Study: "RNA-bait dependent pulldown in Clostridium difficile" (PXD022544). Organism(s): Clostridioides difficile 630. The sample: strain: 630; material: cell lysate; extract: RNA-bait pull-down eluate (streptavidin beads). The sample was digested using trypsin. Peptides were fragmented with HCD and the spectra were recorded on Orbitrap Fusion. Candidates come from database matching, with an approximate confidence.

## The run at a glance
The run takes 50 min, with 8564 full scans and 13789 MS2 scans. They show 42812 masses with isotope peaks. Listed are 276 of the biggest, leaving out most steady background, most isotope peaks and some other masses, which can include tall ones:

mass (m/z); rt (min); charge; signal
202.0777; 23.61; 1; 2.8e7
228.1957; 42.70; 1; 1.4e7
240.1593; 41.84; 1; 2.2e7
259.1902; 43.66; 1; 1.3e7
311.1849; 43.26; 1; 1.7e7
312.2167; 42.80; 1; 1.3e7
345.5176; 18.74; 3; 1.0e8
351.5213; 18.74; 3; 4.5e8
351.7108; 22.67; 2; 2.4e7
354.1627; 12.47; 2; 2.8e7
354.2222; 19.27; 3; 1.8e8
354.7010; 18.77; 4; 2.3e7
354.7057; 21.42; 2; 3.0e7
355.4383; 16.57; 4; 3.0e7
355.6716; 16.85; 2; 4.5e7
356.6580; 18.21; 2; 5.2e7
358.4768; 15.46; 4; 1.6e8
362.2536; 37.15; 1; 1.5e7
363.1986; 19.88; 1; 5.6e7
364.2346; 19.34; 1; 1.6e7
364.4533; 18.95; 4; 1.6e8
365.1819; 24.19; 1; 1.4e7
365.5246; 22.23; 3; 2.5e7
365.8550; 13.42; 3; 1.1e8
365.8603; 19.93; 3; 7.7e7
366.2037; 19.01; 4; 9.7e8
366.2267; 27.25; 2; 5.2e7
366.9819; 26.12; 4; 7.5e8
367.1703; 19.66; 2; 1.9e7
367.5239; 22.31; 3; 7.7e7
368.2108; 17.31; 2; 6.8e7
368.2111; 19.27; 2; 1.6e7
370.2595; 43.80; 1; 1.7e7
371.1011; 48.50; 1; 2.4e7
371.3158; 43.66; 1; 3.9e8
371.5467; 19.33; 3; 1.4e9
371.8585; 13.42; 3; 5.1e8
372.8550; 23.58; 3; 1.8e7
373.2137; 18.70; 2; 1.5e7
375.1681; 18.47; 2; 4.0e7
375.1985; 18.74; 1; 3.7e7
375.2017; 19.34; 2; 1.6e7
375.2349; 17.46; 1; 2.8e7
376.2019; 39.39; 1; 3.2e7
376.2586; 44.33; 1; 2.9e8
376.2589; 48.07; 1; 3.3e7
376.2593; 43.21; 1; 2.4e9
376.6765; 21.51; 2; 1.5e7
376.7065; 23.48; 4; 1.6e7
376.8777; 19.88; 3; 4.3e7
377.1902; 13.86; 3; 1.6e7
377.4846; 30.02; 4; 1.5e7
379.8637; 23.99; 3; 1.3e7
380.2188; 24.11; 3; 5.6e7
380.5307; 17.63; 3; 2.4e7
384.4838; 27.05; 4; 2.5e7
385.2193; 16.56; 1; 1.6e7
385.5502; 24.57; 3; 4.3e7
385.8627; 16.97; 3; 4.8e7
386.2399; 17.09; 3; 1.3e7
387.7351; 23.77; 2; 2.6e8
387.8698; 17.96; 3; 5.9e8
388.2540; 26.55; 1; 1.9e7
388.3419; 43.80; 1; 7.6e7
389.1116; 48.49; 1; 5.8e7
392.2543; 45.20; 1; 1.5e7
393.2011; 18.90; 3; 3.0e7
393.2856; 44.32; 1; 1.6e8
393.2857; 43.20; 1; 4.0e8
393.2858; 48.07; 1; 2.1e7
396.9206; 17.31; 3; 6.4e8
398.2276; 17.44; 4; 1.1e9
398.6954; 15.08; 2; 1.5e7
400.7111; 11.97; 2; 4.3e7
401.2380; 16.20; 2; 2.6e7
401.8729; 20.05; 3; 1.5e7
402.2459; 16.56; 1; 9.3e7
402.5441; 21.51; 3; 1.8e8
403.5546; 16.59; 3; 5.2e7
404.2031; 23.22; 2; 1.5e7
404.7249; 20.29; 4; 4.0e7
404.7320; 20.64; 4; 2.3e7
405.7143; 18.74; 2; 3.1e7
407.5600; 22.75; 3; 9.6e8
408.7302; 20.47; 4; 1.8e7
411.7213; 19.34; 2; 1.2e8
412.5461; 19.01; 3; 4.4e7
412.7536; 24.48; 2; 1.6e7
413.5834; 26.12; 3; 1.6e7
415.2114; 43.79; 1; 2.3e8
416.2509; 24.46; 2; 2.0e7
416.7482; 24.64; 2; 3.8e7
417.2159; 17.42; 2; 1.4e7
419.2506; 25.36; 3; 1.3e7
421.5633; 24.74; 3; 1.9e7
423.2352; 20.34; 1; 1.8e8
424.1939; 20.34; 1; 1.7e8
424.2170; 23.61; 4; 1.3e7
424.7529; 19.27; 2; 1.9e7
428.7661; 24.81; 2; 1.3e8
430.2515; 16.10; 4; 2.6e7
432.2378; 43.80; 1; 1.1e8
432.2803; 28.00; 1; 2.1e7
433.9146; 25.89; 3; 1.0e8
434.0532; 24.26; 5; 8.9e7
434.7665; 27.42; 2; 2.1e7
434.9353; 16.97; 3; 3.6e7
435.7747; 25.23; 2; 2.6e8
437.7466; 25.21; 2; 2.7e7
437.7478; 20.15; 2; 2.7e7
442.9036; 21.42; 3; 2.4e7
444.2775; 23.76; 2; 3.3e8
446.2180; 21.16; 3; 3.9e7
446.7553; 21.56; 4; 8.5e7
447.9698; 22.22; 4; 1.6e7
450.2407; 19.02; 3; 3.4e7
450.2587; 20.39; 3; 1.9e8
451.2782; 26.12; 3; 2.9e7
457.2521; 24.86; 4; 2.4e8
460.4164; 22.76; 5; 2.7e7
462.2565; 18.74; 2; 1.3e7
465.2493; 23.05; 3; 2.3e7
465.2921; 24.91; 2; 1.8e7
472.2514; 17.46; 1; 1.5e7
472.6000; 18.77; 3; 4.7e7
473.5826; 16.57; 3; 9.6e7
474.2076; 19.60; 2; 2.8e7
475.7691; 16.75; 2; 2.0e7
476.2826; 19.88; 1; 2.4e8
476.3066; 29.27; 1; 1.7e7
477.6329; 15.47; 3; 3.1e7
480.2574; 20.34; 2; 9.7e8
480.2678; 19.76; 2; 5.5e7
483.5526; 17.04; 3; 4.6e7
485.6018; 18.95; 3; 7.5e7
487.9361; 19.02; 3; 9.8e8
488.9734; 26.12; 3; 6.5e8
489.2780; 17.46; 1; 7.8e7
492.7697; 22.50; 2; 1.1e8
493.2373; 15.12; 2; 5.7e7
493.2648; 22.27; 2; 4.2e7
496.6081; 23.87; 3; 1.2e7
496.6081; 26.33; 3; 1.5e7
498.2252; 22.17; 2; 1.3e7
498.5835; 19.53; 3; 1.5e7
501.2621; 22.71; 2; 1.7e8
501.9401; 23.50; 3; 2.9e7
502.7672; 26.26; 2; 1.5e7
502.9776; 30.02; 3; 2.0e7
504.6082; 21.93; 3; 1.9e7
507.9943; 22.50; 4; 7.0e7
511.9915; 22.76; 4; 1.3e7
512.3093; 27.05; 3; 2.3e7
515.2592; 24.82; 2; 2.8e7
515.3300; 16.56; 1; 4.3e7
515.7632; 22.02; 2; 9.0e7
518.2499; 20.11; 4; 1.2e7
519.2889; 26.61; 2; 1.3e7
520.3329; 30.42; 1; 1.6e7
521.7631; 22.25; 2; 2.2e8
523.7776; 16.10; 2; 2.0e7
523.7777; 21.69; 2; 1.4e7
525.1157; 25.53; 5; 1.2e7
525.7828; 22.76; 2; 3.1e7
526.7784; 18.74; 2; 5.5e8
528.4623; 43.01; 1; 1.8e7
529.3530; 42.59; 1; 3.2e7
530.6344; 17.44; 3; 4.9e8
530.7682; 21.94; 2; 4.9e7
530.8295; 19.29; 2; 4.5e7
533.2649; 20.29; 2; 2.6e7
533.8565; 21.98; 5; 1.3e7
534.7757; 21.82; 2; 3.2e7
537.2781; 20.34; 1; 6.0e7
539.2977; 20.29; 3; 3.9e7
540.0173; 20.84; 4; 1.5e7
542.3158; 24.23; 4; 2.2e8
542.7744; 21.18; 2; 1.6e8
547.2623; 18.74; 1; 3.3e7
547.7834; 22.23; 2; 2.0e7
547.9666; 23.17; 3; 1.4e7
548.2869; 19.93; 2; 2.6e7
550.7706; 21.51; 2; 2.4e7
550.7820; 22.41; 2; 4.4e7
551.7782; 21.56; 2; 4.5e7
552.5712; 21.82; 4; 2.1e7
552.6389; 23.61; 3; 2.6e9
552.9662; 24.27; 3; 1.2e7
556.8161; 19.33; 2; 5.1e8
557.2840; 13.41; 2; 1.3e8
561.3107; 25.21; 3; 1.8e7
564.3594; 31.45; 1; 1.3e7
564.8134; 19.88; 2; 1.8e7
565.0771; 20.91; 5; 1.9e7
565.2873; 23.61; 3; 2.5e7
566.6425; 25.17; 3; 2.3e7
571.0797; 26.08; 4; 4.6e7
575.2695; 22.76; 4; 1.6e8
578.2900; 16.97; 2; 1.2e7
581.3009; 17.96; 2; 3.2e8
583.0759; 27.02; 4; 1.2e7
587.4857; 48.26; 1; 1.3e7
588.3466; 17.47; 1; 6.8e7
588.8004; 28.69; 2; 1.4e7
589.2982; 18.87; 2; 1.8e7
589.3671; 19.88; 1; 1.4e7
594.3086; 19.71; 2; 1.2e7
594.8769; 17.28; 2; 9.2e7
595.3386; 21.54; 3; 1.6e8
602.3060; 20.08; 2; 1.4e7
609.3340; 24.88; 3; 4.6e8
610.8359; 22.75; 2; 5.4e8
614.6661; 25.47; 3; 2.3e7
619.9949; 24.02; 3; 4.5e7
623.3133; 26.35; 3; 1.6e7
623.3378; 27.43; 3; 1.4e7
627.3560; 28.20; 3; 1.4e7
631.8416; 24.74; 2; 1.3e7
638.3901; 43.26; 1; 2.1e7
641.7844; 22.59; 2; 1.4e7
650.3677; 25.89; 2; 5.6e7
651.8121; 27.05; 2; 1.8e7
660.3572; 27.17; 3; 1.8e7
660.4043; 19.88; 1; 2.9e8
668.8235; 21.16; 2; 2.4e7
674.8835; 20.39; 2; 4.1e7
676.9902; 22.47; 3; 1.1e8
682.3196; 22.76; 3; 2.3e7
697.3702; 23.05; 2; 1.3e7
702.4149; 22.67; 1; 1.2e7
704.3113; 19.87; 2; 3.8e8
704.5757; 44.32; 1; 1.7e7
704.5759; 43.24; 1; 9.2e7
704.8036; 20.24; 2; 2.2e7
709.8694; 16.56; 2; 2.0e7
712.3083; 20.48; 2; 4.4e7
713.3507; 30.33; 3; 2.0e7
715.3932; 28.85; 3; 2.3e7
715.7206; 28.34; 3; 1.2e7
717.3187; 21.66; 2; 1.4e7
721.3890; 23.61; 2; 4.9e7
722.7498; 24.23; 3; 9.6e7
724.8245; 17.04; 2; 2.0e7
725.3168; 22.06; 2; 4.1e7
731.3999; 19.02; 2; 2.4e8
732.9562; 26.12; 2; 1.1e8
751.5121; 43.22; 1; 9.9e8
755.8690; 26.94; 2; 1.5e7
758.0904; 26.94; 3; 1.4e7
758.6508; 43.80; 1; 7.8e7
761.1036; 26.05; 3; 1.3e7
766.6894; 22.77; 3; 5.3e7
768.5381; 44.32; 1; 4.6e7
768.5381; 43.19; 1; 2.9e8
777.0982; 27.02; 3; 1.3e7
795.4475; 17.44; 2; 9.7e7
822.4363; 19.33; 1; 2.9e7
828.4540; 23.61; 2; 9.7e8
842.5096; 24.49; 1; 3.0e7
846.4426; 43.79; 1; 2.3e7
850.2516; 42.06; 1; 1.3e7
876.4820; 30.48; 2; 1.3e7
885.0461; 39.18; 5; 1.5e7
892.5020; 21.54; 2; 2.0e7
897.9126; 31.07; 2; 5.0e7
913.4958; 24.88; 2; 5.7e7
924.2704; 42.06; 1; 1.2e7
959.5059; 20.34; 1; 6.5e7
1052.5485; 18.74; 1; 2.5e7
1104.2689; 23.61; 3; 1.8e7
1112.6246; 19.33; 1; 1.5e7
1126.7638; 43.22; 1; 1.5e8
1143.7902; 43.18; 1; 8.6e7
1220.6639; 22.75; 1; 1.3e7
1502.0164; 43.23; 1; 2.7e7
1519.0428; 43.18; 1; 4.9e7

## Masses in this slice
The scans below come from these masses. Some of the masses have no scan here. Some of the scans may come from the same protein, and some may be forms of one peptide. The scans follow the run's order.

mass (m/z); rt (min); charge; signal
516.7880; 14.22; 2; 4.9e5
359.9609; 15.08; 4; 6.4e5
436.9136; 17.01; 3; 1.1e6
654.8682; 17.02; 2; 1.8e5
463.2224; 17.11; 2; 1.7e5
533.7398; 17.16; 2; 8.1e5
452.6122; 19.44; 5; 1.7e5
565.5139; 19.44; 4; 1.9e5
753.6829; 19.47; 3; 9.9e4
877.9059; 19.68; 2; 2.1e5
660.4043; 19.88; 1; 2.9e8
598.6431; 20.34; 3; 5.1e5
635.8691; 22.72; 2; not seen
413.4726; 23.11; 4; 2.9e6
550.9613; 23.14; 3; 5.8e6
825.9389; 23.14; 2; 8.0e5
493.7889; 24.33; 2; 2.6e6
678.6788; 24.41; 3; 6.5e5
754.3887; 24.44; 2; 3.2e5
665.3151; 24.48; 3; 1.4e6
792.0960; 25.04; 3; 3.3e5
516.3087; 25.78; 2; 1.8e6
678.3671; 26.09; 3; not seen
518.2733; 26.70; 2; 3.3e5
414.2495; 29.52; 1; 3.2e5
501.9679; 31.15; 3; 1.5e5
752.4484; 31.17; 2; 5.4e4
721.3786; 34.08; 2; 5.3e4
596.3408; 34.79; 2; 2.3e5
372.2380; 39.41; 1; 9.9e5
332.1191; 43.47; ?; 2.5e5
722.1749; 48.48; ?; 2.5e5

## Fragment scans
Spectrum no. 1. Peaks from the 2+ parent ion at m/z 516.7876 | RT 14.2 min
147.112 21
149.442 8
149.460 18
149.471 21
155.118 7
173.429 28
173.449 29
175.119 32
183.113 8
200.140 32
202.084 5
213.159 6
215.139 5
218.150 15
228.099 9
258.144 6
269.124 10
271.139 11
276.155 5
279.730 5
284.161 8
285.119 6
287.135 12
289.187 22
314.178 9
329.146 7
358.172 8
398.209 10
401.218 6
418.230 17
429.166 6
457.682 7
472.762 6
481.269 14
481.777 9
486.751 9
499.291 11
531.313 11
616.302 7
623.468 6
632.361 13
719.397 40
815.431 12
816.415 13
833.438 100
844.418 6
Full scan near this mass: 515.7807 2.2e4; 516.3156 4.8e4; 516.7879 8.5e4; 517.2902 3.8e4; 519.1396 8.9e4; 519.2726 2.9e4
Peaks accounted for: 147.112: y1 +K, 218.150: y2 +A, 289.187: y3 +A, 418.230: y4 +E, 531.313: y5 +I, 632.361: y6 +T, 719.397: y7 +S, 833.438: y8 +N, 481.269: y9++ +K, 200.140: b2 +AK, 314.178: b3 +N, 401.218: b4 +S, 815.431: b8, 816.415: y8-NH3, 183.113: b2-NH3, 202.084: NS internal, 215.139: TI internal
Assignment: AKNSTIEAAK
Confidence: 0.99
From: Aldehyde-alcohol dehydrogenase (adhE_1, A0AB74Q8D4)

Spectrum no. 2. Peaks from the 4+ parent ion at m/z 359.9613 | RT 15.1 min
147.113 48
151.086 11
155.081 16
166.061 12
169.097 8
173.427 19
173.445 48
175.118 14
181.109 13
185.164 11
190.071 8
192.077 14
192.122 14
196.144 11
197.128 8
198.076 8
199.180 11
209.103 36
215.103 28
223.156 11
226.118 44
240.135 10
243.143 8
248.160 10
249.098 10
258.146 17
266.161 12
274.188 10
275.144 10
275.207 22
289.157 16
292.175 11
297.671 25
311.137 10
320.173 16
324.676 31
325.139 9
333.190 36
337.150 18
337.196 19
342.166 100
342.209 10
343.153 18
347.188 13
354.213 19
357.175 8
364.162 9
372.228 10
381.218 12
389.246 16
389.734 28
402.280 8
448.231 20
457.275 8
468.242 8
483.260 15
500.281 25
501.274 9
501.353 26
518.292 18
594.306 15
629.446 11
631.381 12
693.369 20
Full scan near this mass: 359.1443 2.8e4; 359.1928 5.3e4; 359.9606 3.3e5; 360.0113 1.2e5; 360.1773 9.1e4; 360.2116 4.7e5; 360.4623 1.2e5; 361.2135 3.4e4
Peaks accounted for: 147.113: y1 +K, 275.207: y2 +K, 389.246: y3 +N, 518.292: y4 +E, 631.381: y5 +I, 209.103: b2 +AH, 337.196: b3 +K, 594.306: b5 +EQ, 693.369: b6 +V, 347.188: b6++, 372.228: y3-NH3, 500.281: y4-H2O, 501.274: y4-NH3, 320.173: b3-NH3, 448.231: b4-H2O, 181.109: a2, 357.175: EQV internal
Assignment: AHKEQVIIENKK
Confidence: 0.99
From: Aldehyde-alcohol dehydrogenase (adhE_1, A0AB74Q8D4)

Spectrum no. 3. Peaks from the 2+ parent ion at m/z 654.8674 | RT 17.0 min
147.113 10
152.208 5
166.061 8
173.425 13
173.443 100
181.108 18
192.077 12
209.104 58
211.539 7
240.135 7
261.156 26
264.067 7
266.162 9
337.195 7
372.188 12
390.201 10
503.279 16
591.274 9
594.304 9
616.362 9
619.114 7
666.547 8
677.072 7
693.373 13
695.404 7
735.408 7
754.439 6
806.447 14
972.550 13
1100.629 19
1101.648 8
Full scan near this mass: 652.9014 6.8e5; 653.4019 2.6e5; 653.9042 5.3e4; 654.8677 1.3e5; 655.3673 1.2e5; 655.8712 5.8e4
Against scan 2, this peptide measures about 128.10 Da lighter. Recurring here: that scan's b2, b3, b5, b6 and y1. Shifted by that mass: that scan's y3 to 261.156 (y2 here), y4 to 390.201 (y3 here), y5 to 503.279 (y4 here).
Peaks accounted for: 147.113: y1 +K, 261.156: y2 +N, 390.201: y3 +E, 503.279: y4 +I, 616.362: y5 +I, 972.550: y8 +EQV, 1100.629: y9 +K, 209.104: b2 +AH, 337.195: b3 +K, 594.304: b5 +EQ, 693.373: b6 +V, 806.447: b7 +I, 372.188: y3-H2O, 181.108: a2, 266.162: HK internal
Assignment: AHKEQVIIENK
Confidence: 0.99
From: Aldehyde-alcohol dehydrogenase (adhE_1, A0AB74Q8D4)

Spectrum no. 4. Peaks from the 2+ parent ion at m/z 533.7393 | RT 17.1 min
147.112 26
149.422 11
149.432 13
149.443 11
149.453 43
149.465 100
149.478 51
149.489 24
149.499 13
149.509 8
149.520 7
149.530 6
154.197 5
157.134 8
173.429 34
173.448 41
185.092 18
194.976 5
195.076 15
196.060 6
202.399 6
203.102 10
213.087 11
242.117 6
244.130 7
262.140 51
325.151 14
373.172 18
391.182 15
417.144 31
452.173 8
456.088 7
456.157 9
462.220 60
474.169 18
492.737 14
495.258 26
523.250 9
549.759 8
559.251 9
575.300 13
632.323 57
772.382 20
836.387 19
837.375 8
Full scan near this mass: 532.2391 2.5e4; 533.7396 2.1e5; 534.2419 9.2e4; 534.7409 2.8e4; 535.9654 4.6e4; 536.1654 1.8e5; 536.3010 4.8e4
Peaks accounted for: 147.112: y1 +K, 262.140: y2 +D, 391.182: y3 +E, 462.220: y4 +A, 575.300: y5 +I, 632.323: y6 +G, 836.387: y8 +GM[+15.9949], 244.130: y2-H2O, 373.172: y3-H2O, 772.382: y8-CH4SO, 213.087: b2-H2O, 417.144: b4-H2O, 474.169: b5-H2O, 203.102: a2
Assignment: ETGM[+15.9949]GIAEDK
Confidence: 0.99
From: Aldehyde-alcohol dehydrogenase (adhE_1, A0AB74Q8D4)

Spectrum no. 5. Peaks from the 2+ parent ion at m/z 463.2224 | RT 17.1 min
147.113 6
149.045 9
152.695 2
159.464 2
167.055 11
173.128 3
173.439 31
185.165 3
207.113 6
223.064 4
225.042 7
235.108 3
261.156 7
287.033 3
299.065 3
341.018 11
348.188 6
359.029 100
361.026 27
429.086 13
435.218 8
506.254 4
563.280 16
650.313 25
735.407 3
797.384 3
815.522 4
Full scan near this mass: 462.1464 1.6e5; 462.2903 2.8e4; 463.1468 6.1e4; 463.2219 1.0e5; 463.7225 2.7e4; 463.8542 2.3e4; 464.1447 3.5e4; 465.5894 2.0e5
Peaks accounted for: 147.113: y1 +K, 261.156: y3 +GG, 348.188: y4 +S, 435.218: y5 +S, 506.254: y6 +A, 563.280: y7 +G, 650.313: y8 +S, 797.384: y9 +F
Assignment: GAFSGASSGGK
Confidence: 0.99
From: Transcriptional regulator, sigma-54-dependent (CD630_31860, Q181V1)

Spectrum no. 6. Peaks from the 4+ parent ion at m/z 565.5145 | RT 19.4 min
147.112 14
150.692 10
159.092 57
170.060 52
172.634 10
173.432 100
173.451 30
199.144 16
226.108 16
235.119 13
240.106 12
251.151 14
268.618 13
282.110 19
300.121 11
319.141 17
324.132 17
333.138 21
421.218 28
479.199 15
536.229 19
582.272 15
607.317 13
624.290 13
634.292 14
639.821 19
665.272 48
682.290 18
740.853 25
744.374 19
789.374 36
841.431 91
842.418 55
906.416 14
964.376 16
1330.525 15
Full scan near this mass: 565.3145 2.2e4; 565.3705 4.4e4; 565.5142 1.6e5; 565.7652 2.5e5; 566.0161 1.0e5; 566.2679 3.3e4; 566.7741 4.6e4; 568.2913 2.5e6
Peaks accounted for: 147.112: y1 +K, 607.317: y5, 744.374: y6 +H, 841.431: y7 +P, 421.218: y7++, 639.821: y11++, 740.853: y13++ +SD, 789.374: y14++ +P, 634.292: y17+++ +HGE, 682.290: b6, 324.132: HGE internal, 624.290: PHFNQ internal, 159.092: immonium W
Assignment: WATHGEPSDVNSHPHFNQAK
Confidence: 0.90
From: Glutamine--fructose-6-phosphate aminotransferase [isomerizing] (glmS, Q18CK9)

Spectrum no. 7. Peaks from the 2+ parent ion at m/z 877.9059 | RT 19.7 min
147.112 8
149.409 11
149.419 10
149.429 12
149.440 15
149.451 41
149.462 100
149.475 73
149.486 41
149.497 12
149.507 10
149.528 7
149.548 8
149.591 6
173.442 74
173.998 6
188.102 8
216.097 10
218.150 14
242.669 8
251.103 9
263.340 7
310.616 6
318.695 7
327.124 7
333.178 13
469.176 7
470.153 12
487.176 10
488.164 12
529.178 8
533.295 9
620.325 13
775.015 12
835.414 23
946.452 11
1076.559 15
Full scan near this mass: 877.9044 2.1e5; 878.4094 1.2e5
Peaks accounted for: 147.112: y1 +K, 218.150: y2 +A, 333.178: y3 +D, 533.295: y5 +SI, 620.325: y6 +S, 835.414: y8 +SQ, 1076.559: y10 +LQ, 216.097: b2 +QS, 946.452: y9-NH3, 487.176: b5-H2O, 488.164: b5-NH3, 188.102: a2
Assignment: QSSSDSSLQSQSSIDAK
Confidence: 0.99
From: Solute-binding lipoprotein (CD630_11310, Q18AZ4)

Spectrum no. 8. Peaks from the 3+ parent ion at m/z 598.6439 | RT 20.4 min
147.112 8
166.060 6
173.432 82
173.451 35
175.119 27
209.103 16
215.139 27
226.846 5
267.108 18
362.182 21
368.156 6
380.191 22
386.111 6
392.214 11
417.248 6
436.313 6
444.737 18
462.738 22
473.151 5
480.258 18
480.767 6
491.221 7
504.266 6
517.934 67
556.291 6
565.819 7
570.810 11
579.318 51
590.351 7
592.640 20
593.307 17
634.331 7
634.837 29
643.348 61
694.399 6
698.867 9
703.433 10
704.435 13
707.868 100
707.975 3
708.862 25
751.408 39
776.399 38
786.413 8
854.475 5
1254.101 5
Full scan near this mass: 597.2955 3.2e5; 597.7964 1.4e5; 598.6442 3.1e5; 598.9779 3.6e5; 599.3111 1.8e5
Peaks accounted for: 175.119: y1 +R, 417.248: y3 +LE, 579.318: y10++, 643.348: y11++ +Q, 707.868: y12++ +E, 776.399: y13++ +H, 517.934: y13+++, 380.191: b3 +EIH, 786.413: y6-NH3, 570.810: y10-NH3++, 634.837: y11-NH3++, 698.867: y12-H2O++, 362.182: b3-H2O, 491.221: b4-H2O, 215.139: a2, 592.640: p-H2O+++, 267.108: HE internal
Assignment: EIHEQPTGVRETLER
Confidence: 0.99
From: Glutamine--fructose-6-phosphate aminotransferase [isomerizing] (glmS, Q18CK9)

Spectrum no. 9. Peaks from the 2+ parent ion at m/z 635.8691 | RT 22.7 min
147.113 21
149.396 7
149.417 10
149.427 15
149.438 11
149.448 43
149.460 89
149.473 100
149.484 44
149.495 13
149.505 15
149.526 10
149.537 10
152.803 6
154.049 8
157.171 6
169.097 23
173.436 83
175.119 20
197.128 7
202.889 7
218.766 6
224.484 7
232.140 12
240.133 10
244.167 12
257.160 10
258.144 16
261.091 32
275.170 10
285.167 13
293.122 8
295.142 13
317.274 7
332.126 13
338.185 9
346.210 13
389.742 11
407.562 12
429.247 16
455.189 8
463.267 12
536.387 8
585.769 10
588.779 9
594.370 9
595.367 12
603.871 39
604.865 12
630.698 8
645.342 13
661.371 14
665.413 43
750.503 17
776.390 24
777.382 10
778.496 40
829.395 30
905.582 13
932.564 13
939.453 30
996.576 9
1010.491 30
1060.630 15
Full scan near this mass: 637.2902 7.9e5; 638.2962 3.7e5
Peaks accounted for: 147.113: y1 +K, 275.170: y2 +Q, 346.210: y3 +A, 285.167: b2 +QR, 594.370: b5 +VPL, 665.413: b6 +A, 778.496: b7 +I, 463.267: b8++ +M[+15.9949], 996.576: b9 +A, 257.160: y2-H2O, 258.144: y2-NH3, 429.247: y4-CH4SO, 932.564: b9-CH4SO, 1060.630: b10-CH4SO, 750.503: a7, 603.871: p-CH4SO++
Assignment: QRVPLAIM[+15.9949]AQK
Confidence: 0.99
From: Aldehyde-alcohol dehydrogenase (adhE_1, A0AB74Q8D4)

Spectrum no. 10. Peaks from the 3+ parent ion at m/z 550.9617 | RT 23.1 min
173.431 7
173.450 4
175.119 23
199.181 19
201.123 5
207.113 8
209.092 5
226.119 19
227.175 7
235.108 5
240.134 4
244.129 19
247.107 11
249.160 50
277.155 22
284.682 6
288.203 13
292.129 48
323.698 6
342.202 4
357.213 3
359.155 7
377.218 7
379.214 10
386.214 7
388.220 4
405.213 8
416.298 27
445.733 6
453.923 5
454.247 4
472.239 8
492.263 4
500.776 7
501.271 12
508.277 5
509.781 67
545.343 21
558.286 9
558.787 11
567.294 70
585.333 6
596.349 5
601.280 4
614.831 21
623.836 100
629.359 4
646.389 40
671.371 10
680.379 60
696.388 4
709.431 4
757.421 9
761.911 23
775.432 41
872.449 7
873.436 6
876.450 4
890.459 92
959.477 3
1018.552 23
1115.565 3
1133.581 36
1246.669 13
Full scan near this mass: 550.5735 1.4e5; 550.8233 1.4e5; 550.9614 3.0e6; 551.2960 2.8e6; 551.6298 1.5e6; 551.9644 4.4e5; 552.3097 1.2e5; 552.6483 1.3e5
Peaks accounted for: 175.119: y1 +R, 288.203: y2 +I, 416.298: y3 +K, 545.343: y4 +E, 646.389: y5 +T, 323.698: y5++, 775.432: y6 +E, 388.220: y6++, 890.459: y7 +D, 445.733: y7++, 1018.552: y8 +K, 509.781: y8++, 1133.581: y9 +D, 567.294: y9++, 1246.669: y10 +L, 623.836: y10++, 680.379: y11++ +L, 453.923: y11+++, 761.911: y12++ +Y, 508.277: y12+++, 292.129: b3 +GAY, 405.213: b4 +L, 876.450: b8, 629.359: y5-NH3, 757.421: y6-H2O, 379.214: y6-H2O++, 872.449: y7-H2O, 873.436: y7-NH3, 500.776: y8-H2O++, 501.271: y8-NH3++, 1115.565: y9-H2O, 558.286: y9-H2O++, 558.787: y9-NH3++, 614.831: y10-H2O++, 671.371: y11-H2O++, 377.218: a4, 199.181: LL-CO internal, 207.113: AY-CO internal, 227.175: LL internal, 235.108: AY internal, 244.129: DK internal, 249.160: YL-CO internal, 277.155: YL internal, 342.202: LLD internal, 357.213: LDK internal, 359.155: DKD internal, 472.239: LDKD internal
Assignment: GAYLLDKDETEKIR
Confidence: 0.99
From: Aldehyde-alcohol dehydrogenase (adhE_1, A0AB74Q8D4)

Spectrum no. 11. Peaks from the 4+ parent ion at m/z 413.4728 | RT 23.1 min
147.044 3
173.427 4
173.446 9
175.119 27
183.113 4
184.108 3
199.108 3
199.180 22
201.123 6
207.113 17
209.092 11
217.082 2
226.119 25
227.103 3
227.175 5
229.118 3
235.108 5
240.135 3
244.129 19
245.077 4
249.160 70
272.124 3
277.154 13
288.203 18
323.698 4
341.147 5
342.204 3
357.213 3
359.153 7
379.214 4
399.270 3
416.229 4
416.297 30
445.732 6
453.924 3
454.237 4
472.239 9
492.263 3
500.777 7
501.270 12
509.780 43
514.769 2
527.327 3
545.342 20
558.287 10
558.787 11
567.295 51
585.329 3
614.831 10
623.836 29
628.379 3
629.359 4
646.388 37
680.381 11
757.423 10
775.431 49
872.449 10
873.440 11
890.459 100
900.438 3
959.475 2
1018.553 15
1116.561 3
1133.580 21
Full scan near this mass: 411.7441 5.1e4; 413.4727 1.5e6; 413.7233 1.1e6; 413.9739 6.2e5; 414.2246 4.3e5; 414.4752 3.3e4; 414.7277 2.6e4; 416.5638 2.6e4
The same neutral mass as scan 10, at another charge and at about the same time. Recurring here: that scan's y7++, y8, y8++, y9, y9++, y10++, y11++ and y11+++.
Peaks accounted for: 175.119: y1 +R, 288.203: y2 +I, 416.297: y3 +K, 545.342: y4 +E, 646.388: y5 +T, 323.698: y5++, 775.431: y6 +E, 890.459: y7 +D, 445.732: y7++, 1018.553: y8 +K, 509.780: y8++, 1133.580: y9 +D, 567.295: y9++, 623.836: y10++ +L, 416.229: y10+++, 680.381: y11++ +L, 453.924: y11+++, 399.270: y3-NH3, 527.327: y4-H2O, 628.379: y5-H2O, 629.359: y5-NH3, 757.423: y6-H2O, 379.214: y6-H2O++, 872.449: y7-H2O, 873.440: y7-NH3, 500.777: y8-H2O++, 501.270: y8-NH3++, 1116.561: y9-NH3, 558.287: y9-H2O++, 614.831: y10-H2O++, 199.180: LL-CO internal, 201.123: LD-CO internal, 207.113: AY-CO internal, 217.082: DE-CO internal, 227.175: LL internal, 229.118: LD internal, 235.108: AY internal, 244.129: DK internal, 245.077: DE internal, 249.160: YL-CO internal, 277.154: YL internal, 342.204: LLD internal, 357.213: LDK internal, 359.153: DKD internal, 472.239: LDKD internal, 558.787: y9-H2O++ isotope
Assignment: GAYLLDKDETEKIR
Confidence: 0.99
From: Aldehyde-alcohol dehydrogenase (adhE_1, A0AB74Q8D4)

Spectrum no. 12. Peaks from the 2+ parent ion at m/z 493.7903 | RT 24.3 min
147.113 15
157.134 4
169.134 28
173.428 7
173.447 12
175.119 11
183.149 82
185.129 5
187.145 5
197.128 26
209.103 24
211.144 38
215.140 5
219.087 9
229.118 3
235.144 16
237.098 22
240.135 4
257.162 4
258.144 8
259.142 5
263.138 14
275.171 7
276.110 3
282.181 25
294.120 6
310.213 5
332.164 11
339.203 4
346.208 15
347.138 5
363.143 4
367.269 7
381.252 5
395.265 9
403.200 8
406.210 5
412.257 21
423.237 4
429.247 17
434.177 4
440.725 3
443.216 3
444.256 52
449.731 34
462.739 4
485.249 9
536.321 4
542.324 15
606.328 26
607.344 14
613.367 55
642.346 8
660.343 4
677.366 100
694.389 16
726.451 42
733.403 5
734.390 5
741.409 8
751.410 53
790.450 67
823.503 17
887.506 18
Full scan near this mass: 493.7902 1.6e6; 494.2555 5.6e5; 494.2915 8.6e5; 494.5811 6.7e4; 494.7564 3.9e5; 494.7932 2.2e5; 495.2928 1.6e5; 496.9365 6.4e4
Relative to scan 9, the neutral mass is about 284.16 Da lighter. Recurring here: scan 9's y1, y2 and y3. Moved by the same mass: that scan's b5 to 310.213 (b3 here), b6 to 381.252 (b4 here).
Peaks accounted for: 147.113: y1 +K, 275.171: y2 +Q, 346.208: y3 +A, 606.328: y5 +IM[+15.9949], 677.366: y6 +A, 790.450: y7 +L, 887.506: y8 +P, 444.256: y8++, 197.128: b2 +VP, 310.213: b3 +L, 381.252: b4 +A, 257.162: y2-H2O, 258.144: y2-NH3, 429.247: y4-CH4SO, 613.367: y6-CH4SO, 660.343: y6-NH3, 726.451: y7-CH4SO, 823.503: y8-CH4SO, 412.257: y8-CH4SO++, 169.134: a2, 282.181: PLA internal, 332.164: AIM[+15.9949] internal, 347.138: M[+15.9949]AQ internal, 395.265: PLAI internal, 403.200: AIM[+15.9949]A internal
Assignment: VPLAIM[+15.9949]AQK
Confidence: 0.99
From: Aldehyde-alcohol dehydrogenase (adhE_1, A0AB74Q8D4)

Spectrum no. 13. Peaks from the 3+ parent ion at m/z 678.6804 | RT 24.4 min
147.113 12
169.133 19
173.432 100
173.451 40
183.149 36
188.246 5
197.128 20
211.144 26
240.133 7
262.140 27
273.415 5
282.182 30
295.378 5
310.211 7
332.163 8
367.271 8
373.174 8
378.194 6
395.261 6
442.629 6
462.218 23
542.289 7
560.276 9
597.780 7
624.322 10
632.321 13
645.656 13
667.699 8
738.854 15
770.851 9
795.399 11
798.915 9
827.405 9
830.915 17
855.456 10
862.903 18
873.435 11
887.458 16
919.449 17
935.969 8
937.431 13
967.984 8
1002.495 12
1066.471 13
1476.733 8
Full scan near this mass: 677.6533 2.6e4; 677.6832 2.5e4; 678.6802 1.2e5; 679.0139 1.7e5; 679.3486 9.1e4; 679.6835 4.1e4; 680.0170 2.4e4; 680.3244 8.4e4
Against scan 4, this peptide measures about 967.56 Da heavier. The peaks in common include that scan's y1, y2, y4 and y6.
Peaks accounted for: 147.113: y1 +K, 262.140: y2 +D, 462.218: y4 +AE, 632.321: y6 +GI, 937.431: y9 +TGM[+15.9949], 1066.471: y10 +E, 597.780: y11++ +K, 770.851: y14++ +M[+15.9949]AQ, 827.405: y15++ +I, 862.903: y16++ +A, 919.449: y17++ +L, 967.984: y18++ +P, 645.656: y18+++, 197.128: b2 +VP, 310.211: b3 +L, 373.174: y3-H2O, 873.435: y9-CH4SO, 738.854: y14-CH4SO++, 795.399: y15-CH4SO++, 830.915: y16-CH4SO++, 887.458: y17-CH4SO++, 169.133: a2, 282.182: PLA internal, 332.163: AIM[+15.9949] internal
Assignment: VPLAIM[+15.9949]AQKETGM[+15.9949]GIAEDK
Confidence: 0.99
From: Aldehyde-alcohol dehydrogenase (adhE_1, A0AB74Q8D4)

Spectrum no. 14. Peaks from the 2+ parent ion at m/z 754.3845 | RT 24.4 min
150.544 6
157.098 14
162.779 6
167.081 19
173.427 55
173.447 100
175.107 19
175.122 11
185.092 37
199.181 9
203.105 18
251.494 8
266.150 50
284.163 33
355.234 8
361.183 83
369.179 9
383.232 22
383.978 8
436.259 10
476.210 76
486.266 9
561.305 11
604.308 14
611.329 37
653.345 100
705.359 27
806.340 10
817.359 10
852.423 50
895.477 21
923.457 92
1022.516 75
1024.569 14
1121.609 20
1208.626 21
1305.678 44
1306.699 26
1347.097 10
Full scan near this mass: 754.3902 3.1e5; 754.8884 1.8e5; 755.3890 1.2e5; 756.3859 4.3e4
Peaks accounted for: none
Assignment: no confident match

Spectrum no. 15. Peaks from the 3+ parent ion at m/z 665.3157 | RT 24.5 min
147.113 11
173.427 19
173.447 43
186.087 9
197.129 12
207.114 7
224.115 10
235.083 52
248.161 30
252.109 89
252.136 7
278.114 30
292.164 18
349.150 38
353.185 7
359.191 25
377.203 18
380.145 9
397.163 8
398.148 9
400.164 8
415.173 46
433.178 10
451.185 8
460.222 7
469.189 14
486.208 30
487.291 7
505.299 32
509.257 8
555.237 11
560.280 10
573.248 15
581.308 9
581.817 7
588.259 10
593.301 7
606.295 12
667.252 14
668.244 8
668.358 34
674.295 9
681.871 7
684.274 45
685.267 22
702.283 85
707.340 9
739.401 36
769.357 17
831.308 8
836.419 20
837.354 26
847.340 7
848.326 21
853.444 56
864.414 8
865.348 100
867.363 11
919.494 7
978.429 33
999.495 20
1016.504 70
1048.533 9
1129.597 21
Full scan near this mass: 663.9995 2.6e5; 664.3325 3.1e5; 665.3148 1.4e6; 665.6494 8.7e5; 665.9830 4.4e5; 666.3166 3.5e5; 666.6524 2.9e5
Peaks accounted for: 147.113: y1 +K, 248.161: y2 +T, 377.203: y3 +E, 505.299: y4 +K, 668.358: y5 +Y, 739.401: y6 +A, 853.444: y7 +N, 1016.504: y8 +Y, 1129.597: y9 +I, 252.109: b2 +NH, 415.173: b3 +Y, 486.208: b4 +A, 573.248: b5 +S, 702.283: b6 +E, 865.348: b7 +Y, 433.178: b7++, 978.429: b8 +I, 359.191: y3-H2O, 487.291: y4-H2O, 836.419: y7-NH3, 235.083: b2-NH3, 397.163: b3-H2O, 398.148: b3-NH3, 469.189: b4-NH3, 555.237: b5-H2O, 684.274: b6-H2O, 685.267: b6-NH3, 847.340: b7-H2O, 848.326: b7-NH3, 224.115: a2, 674.295: a6, 837.354: a7, 186.087: NA internal, 278.114: YN internal, 292.164: YK internal, 349.150: YNA internal, 380.145: SEY internal, 451.185: YASE internal
Assignment: NHYASEYIYNAYKETK
Confidence: 0.99
From: Aldehyde-alcohol dehydrogenase (adhE_1, A0AB74Q8D4)

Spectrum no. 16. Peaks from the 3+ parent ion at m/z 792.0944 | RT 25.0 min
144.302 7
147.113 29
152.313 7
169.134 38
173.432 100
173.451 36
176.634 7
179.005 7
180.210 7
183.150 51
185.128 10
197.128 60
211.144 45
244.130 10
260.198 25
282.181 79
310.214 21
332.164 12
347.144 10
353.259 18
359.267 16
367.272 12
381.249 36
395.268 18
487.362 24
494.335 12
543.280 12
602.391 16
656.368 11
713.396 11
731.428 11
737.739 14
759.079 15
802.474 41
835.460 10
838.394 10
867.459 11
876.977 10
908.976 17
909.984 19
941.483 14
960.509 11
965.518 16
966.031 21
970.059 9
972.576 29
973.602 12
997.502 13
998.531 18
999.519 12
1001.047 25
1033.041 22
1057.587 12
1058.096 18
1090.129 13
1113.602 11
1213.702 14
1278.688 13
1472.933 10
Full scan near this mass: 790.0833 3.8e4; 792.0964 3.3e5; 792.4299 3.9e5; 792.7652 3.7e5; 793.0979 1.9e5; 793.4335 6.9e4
Relative to scan 13, the neutral mass is about 340.24 Da heavier. Recurring here: scan 13's b2, b3 and y1. Shifted by that mass, divided by the ion's charge: scan 13's y2 to 602.391 (y5 here), y4 to 802.474 (y7 here), y6 to 972.576 (y9 here), y16++ to 1033.041 (y19++ here), y18+++ to 759.079 (y21+++ here).
Peaks accounted for: 147.113: y1 +K, 260.198: y2 +I, 359.267: y3 +V, 487.362: y4 +K, 602.391: y5 +D, 731.428: y6 +E, 802.474: y7 +A, 972.576: y9 +GI, 867.459: y16++, 1033.041: y19++ +AIM[+15.9949], 759.079: y21+++ +PL, 197.128: b2 +VP, 310.214: b3 +L, 381.249: b4 +A, 494.335: b5 +I, 835.460: y16-CH4SO++, 1001.047: y19-CH4SO++, 999.519: b19-H2O++, 169.134: a2, 282.181: PLA internal, 332.164: AIM[+15.9949] internal, 395.268: PLAI internal
Assignment: VPLAIM[+15.9949]AQKETGM[+15.9949]GIAEDKVIK
Confidence: 0.99
From: Aldehyde-alcohol dehydrogenase (adhE_1, A0AB74Q8D4)

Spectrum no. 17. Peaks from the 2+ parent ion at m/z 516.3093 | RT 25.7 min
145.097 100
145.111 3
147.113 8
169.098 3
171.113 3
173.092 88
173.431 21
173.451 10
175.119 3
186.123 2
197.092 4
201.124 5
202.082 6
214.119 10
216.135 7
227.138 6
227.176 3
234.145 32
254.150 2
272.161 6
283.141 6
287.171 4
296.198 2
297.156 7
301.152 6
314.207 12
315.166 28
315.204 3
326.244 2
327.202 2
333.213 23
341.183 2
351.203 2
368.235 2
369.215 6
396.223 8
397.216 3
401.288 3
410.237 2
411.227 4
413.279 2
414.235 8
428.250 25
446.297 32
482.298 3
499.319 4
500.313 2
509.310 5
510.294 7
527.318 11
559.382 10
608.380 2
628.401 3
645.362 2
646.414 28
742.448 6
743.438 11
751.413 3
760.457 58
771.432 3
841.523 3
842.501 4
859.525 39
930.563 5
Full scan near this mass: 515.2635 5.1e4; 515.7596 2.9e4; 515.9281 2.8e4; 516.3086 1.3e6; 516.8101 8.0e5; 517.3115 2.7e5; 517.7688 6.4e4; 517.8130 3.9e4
Peaks accounted for: 147.113: y1 +K, 234.145: y2 +S, 333.213: y3 +V, 446.297: y4 +L, 559.382: y5 +I, 646.414: y6 +S, 760.457: y7 +N, 859.525: y8 +V, 930.563: y9 +A, 173.092: b2 +TA, 272.161: b3 +V, 216.135: y2-H2O, 315.204: y3-H2O, 628.401: y6-H2O, 742.448: y7-H2O, 841.523: y8-H2O, 842.501: y8-NH3, 254.150: b3-H2O, 145.097: a2, 171.113: AV internal, 186.123: VN-CO internal, 201.124: SI internal, 202.082: NS internal, 214.119: VN internal, 227.176: IL internal, 283.141: VNS-H2O internal, 296.198: SIL-H2O internal, 297.156: NSI-H2O internal, 301.152: VNS internal, 314.207: SIL internal, 315.166: NSI internal, 326.244: ILV internal, 413.279: SILV internal, 414.235: VNSI internal, 428.250: NSIL internal
Assignment: TAVNSILVSK
Confidence: 0.99
From: Aldehyde-alcohol dehydrogenase (adhE_1, A0AB74Q8D4)

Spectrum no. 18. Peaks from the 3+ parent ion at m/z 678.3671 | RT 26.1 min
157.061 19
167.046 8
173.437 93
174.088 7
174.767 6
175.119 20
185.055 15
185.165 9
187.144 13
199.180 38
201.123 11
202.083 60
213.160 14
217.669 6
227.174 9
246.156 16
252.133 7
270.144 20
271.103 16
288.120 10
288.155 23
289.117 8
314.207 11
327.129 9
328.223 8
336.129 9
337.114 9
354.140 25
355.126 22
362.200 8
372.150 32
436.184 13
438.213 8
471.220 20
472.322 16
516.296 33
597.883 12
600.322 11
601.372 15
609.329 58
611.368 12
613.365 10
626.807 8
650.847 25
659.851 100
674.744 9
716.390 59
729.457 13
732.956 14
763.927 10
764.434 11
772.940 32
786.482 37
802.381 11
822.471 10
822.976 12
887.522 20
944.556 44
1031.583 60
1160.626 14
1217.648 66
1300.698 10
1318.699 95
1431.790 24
Peaks accounted for: 175.119: y1 +R, 246.156: y2 +A, 472.322: y4 +LI, 601.372: y5 +E, 729.457: y6 +K, 786.482: y7 +G, 887.522: y8 +T, 944.556: y9 +G, 1031.583: y10 +S, 516.296: y10++, 1160.626: y11 +E, 1217.648: y12 +G, 609.329: y12++, 1318.699: y13 +T, 659.851: y13++, 1431.790: y14 +I, 716.390: y14++, 772.940: y15++ +L, 822.471: y16++ +V, 202.083: b2 +SN, 289.117: b3 +S, 600.322: y12-H2O++, 1300.698: y13-H2O, 650.847: y13-H2O++, 763.927: y15-H2O++, 764.434: y15-NH3++, 185.055: b2-NH3, 271.103: b3-H2O, 372.150: b4-H2O, 471.220: b5-H2O, 174.088: a2, 185.165: VL-CO internal, 199.180: LI-CO internal, 201.123: TV internal, 213.160: VL internal, 227.174: LI internal, 270.144: STV-H2O internal, 288.120: TGE internal, 288.155: STV internal, 314.207: TVL internal, 328.223: LIT internal, 822.976: y16++ isotope
Assignment: SNSTVLITGESGTGKELIAR
Confidence: 0.99
From: Transcriptional regulator, sigma-54-dependent (CD630_31860, Q181V1)

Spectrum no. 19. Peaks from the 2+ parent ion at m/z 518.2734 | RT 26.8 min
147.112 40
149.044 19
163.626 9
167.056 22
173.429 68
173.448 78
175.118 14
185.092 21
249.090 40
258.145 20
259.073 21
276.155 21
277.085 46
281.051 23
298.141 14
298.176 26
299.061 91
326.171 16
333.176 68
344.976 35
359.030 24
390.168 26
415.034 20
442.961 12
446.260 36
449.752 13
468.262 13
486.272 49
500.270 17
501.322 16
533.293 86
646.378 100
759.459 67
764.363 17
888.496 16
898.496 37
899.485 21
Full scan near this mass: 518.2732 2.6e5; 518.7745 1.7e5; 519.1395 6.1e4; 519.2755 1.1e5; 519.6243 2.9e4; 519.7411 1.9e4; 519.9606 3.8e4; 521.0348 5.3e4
Peaks accounted for: 147.112: y1 +K, 276.155: y2 +E, 333.176: y3 +G, 446.260: y4 +L, 533.293: y5 +S, 646.378: y6 +L, 759.459: y7 +I, 888.496: y8 +E, 277.085: b2 +M[+15.9949]E, 390.168: b3 +I, 258.145: y2-H2O, 259.073: b2-H2O, 326.171: b3-CH4SO, 249.090: a2, 486.272: p-CH4SO++
Assignment: M[+15.9949]EILSLGEK
Confidence: 0.99
From: Transcriptional regulator, TPR family (CD630_36680, Q181S0)

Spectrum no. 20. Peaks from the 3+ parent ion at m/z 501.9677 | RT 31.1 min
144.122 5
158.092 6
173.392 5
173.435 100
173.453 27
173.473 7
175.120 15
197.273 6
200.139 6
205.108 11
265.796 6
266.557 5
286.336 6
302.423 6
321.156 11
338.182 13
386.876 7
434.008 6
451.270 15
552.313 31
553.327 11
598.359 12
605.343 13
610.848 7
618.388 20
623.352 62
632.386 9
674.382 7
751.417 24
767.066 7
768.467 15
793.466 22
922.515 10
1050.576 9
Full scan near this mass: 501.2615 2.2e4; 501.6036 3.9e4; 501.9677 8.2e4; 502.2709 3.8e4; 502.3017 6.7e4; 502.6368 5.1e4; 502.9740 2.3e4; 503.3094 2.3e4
Peaks accounted for: 175.120: y1 +R, 338.182: y2 +Y, 451.270: y3 +L, 552.313: y4 +T, 623.352: y5 +A, 793.466: y7 +GL, 598.359: b6, 768.467: b8 +IG, 158.092: y1-NH3, 321.156: y2-NH3, 605.343: y5-H2O, 200.139: AK internal
Assignment: IAKDLGIGLATLYR
Confidence: 0.99
From: Transcriptional regulator, sigma-54-dependent (CD630_31860, Q181V1)

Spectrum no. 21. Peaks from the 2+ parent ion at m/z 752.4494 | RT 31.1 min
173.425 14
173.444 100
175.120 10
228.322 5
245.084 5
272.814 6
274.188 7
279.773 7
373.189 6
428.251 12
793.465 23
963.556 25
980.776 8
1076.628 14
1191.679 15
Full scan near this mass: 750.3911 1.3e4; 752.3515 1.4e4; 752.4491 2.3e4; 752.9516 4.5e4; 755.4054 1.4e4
Peaks accounted for: 175.120: y1 +R, 793.465: y7, 963.556: y9 +GI, 1076.628: y10 +L, 1191.679: y11 +D, 428.251: b4
Assignment: IAKDLGIGLATLYR
Confidence: 0.90
From: Transcriptional regulator, sigma-54-dependent (CD630_31860, Q181V1)

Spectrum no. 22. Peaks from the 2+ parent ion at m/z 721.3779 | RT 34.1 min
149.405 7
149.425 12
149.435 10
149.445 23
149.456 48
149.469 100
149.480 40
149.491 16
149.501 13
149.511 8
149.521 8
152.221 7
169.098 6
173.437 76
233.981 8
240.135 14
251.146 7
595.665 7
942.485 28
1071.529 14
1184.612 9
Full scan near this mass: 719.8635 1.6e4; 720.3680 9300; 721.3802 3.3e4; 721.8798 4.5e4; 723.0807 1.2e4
Peaks accounted for: 942.485: y8, 1184.612: y10 +LE, 1071.529: b10, 169.098: b2-H2O, 240.135: b3-H2O
Assignment: VSALEGGYFFPVR
Confidence: 0.90
From: Restriction enzyme (CD630_20940, Q188G1)

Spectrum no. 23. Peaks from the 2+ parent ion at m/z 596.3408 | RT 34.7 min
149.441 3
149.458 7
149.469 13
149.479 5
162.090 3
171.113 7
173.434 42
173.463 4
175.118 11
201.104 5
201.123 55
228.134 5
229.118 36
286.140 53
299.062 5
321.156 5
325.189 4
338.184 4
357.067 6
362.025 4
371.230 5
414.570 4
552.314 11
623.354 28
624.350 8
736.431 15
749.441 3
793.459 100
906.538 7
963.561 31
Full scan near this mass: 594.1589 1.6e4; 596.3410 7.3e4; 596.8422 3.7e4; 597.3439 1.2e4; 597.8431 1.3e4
Against scan 20, the neutral mass is about 312.21 Da lighter. Shared peaks include scan 20's y1, y2, y4, y5 and y7. Shifted by that mass: that scan's b6 to 286.140 (b3 here).
Peaks accounted for: 175.118: y1 +R, 338.184: y2 +Y, 552.314: y4 +TL, 623.354: y5 +A, 736.431: y6 +L, 793.459: y7 +G, 906.538: y8 +I, 963.561: y9 +G, 229.118: b2 +DL, 286.140: b3 +G, 321.156: y2-NH3, 201.123: a2, 171.113: LG internal, 228.134: GIG internal
Assignment: DLGIGLATLYR
Confidence: 0.99
From: Transcriptional regulator, sigma-54-dependent (CD630_31860, Q181V1)

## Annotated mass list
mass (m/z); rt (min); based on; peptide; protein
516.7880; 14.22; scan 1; AKNSTIEAAK; Aldehyde-alcohol dehydrogenase (A0AB74Q8D4)
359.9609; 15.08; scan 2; AHKEQVIIENKK; Aldehyde-alcohol dehydrogenase (A0AB74Q8D4)
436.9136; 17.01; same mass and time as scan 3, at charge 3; AHKEQVIIENK; Aldehyde-alcohol dehydrogenase (A0AB74Q8D4)
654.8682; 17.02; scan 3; AHKEQVIIENK; Aldehyde-alcohol dehydrogenase (A0AB74Q8D4)
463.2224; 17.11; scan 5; GAFSGASSGGK; Transcriptional regulator, sigma-54-dependent (Q181V1)
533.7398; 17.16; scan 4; ETGM[+15.9949]GIAEDK; Aldehyde-alcohol dehydrogenase (A0AB74Q8D4)
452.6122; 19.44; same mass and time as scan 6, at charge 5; WATHGEPSDVNSHPHFNQAK; glmS
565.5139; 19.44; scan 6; WATHGEPSDVNSHPHFNQAK; glmS
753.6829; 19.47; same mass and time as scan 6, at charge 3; WATHGEPSDVNSHPHFNQAK; glmS
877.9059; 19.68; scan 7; QSSSDSSLQSQSSIDAK; Solute-binding lipoprotein (Q18AZ4)
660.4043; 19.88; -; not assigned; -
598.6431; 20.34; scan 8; EIHEQPTGVRETLER; glmS
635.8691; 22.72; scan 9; QRVPLAIM[+15.9949]AQK; Aldehyde-alcohol dehydrogenase (A0AB74Q8D4)
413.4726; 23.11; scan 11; GAYLLDKDETEKIR; Aldehyde-alcohol dehydrogenase (A0AB74Q8D4)
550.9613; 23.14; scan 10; GAYLLDKDETEKIR; Aldehyde-alcohol dehydrogenase (A0AB74Q8D4)
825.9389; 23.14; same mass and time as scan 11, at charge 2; GAYLLDKDETEKIR; Aldehyde-alcohol dehydrogenase (A0AB74Q8D4)
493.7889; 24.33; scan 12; VPLAIM[+15.9949]AQK; Aldehyde-alcohol dehydrogenase (A0AB74Q8D4)
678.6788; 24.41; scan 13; VPLAIM[+15.9949]AQKETGM[+15.9949]GIAEDK; Aldehyde-alcohol dehydrogenase (A0AB74Q8D4)
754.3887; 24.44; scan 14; not assigned; -
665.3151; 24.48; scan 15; NHYASEYIYNAYKETK; Aldehyde-alcohol dehydrogenase (A0AB74Q8D4)
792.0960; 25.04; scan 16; VPLAIM[+15.9949]AQKETGM[+15.9949]GIAEDKVIK; Aldehyde-alcohol dehydrogenase (A0AB74Q8D4)
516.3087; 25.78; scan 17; TAVNSILVSK; Aldehyde-alcohol dehydrogenase (A0AB74Q8D4)
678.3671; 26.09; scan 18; SNSTVLITGESGTGKELIAR; Transcriptional regulator, sigma-54-dependent (Q181V1)
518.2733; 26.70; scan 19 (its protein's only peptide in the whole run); M[+15.9949]EILSLGEK; Transcriptional regulator, TPR family (Q181S0) (rests on one peptide)
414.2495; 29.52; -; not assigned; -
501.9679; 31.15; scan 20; IAKDLGIGLATLYR; Transcriptional regulator, sigma-54-dependent (Q181V1)
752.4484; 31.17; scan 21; IAKDLGIGLATLYR; Transcriptional regulator, sigma-54-dependent (Q181V1)
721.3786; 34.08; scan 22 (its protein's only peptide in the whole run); VSALEGGYFFPVR; Restriction enzyme (Q188G1) (rests on one peptide)
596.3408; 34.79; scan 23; DLGIGLATLYR; Transcriptional regulator, sigma-54-dependent (Q181V1)
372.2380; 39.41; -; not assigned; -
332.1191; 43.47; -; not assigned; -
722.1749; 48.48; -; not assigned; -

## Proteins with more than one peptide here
- Scans 1, 2, 3, 4, 9, 10, 11, 12, 13, 15, 16 and 17: 11 peptides of Aldehyde-alcohol dehydrogenase (adhE_1, A0AB74Q8D4). These scans cover residues 2-13, 67-106, 164-173, 249-258 and 290-303 of its 884 residues.
- Scans 5, 18, 20, 21 and 23: 4 peptides of Transcriptional regulator, sigma-54-dependent (CD630_31860, Q181V1). These scans cover residues 292-311, 347-357 and 582-595 of its 601 residues.
- Scans 6 and 8: 2 peptides of Glutamine--fructose-6-phosphate aminotransferase [isomerizing] (glmS, Q18CK9). These scans cover residues 76-95 and 257-271 of its 610 residues.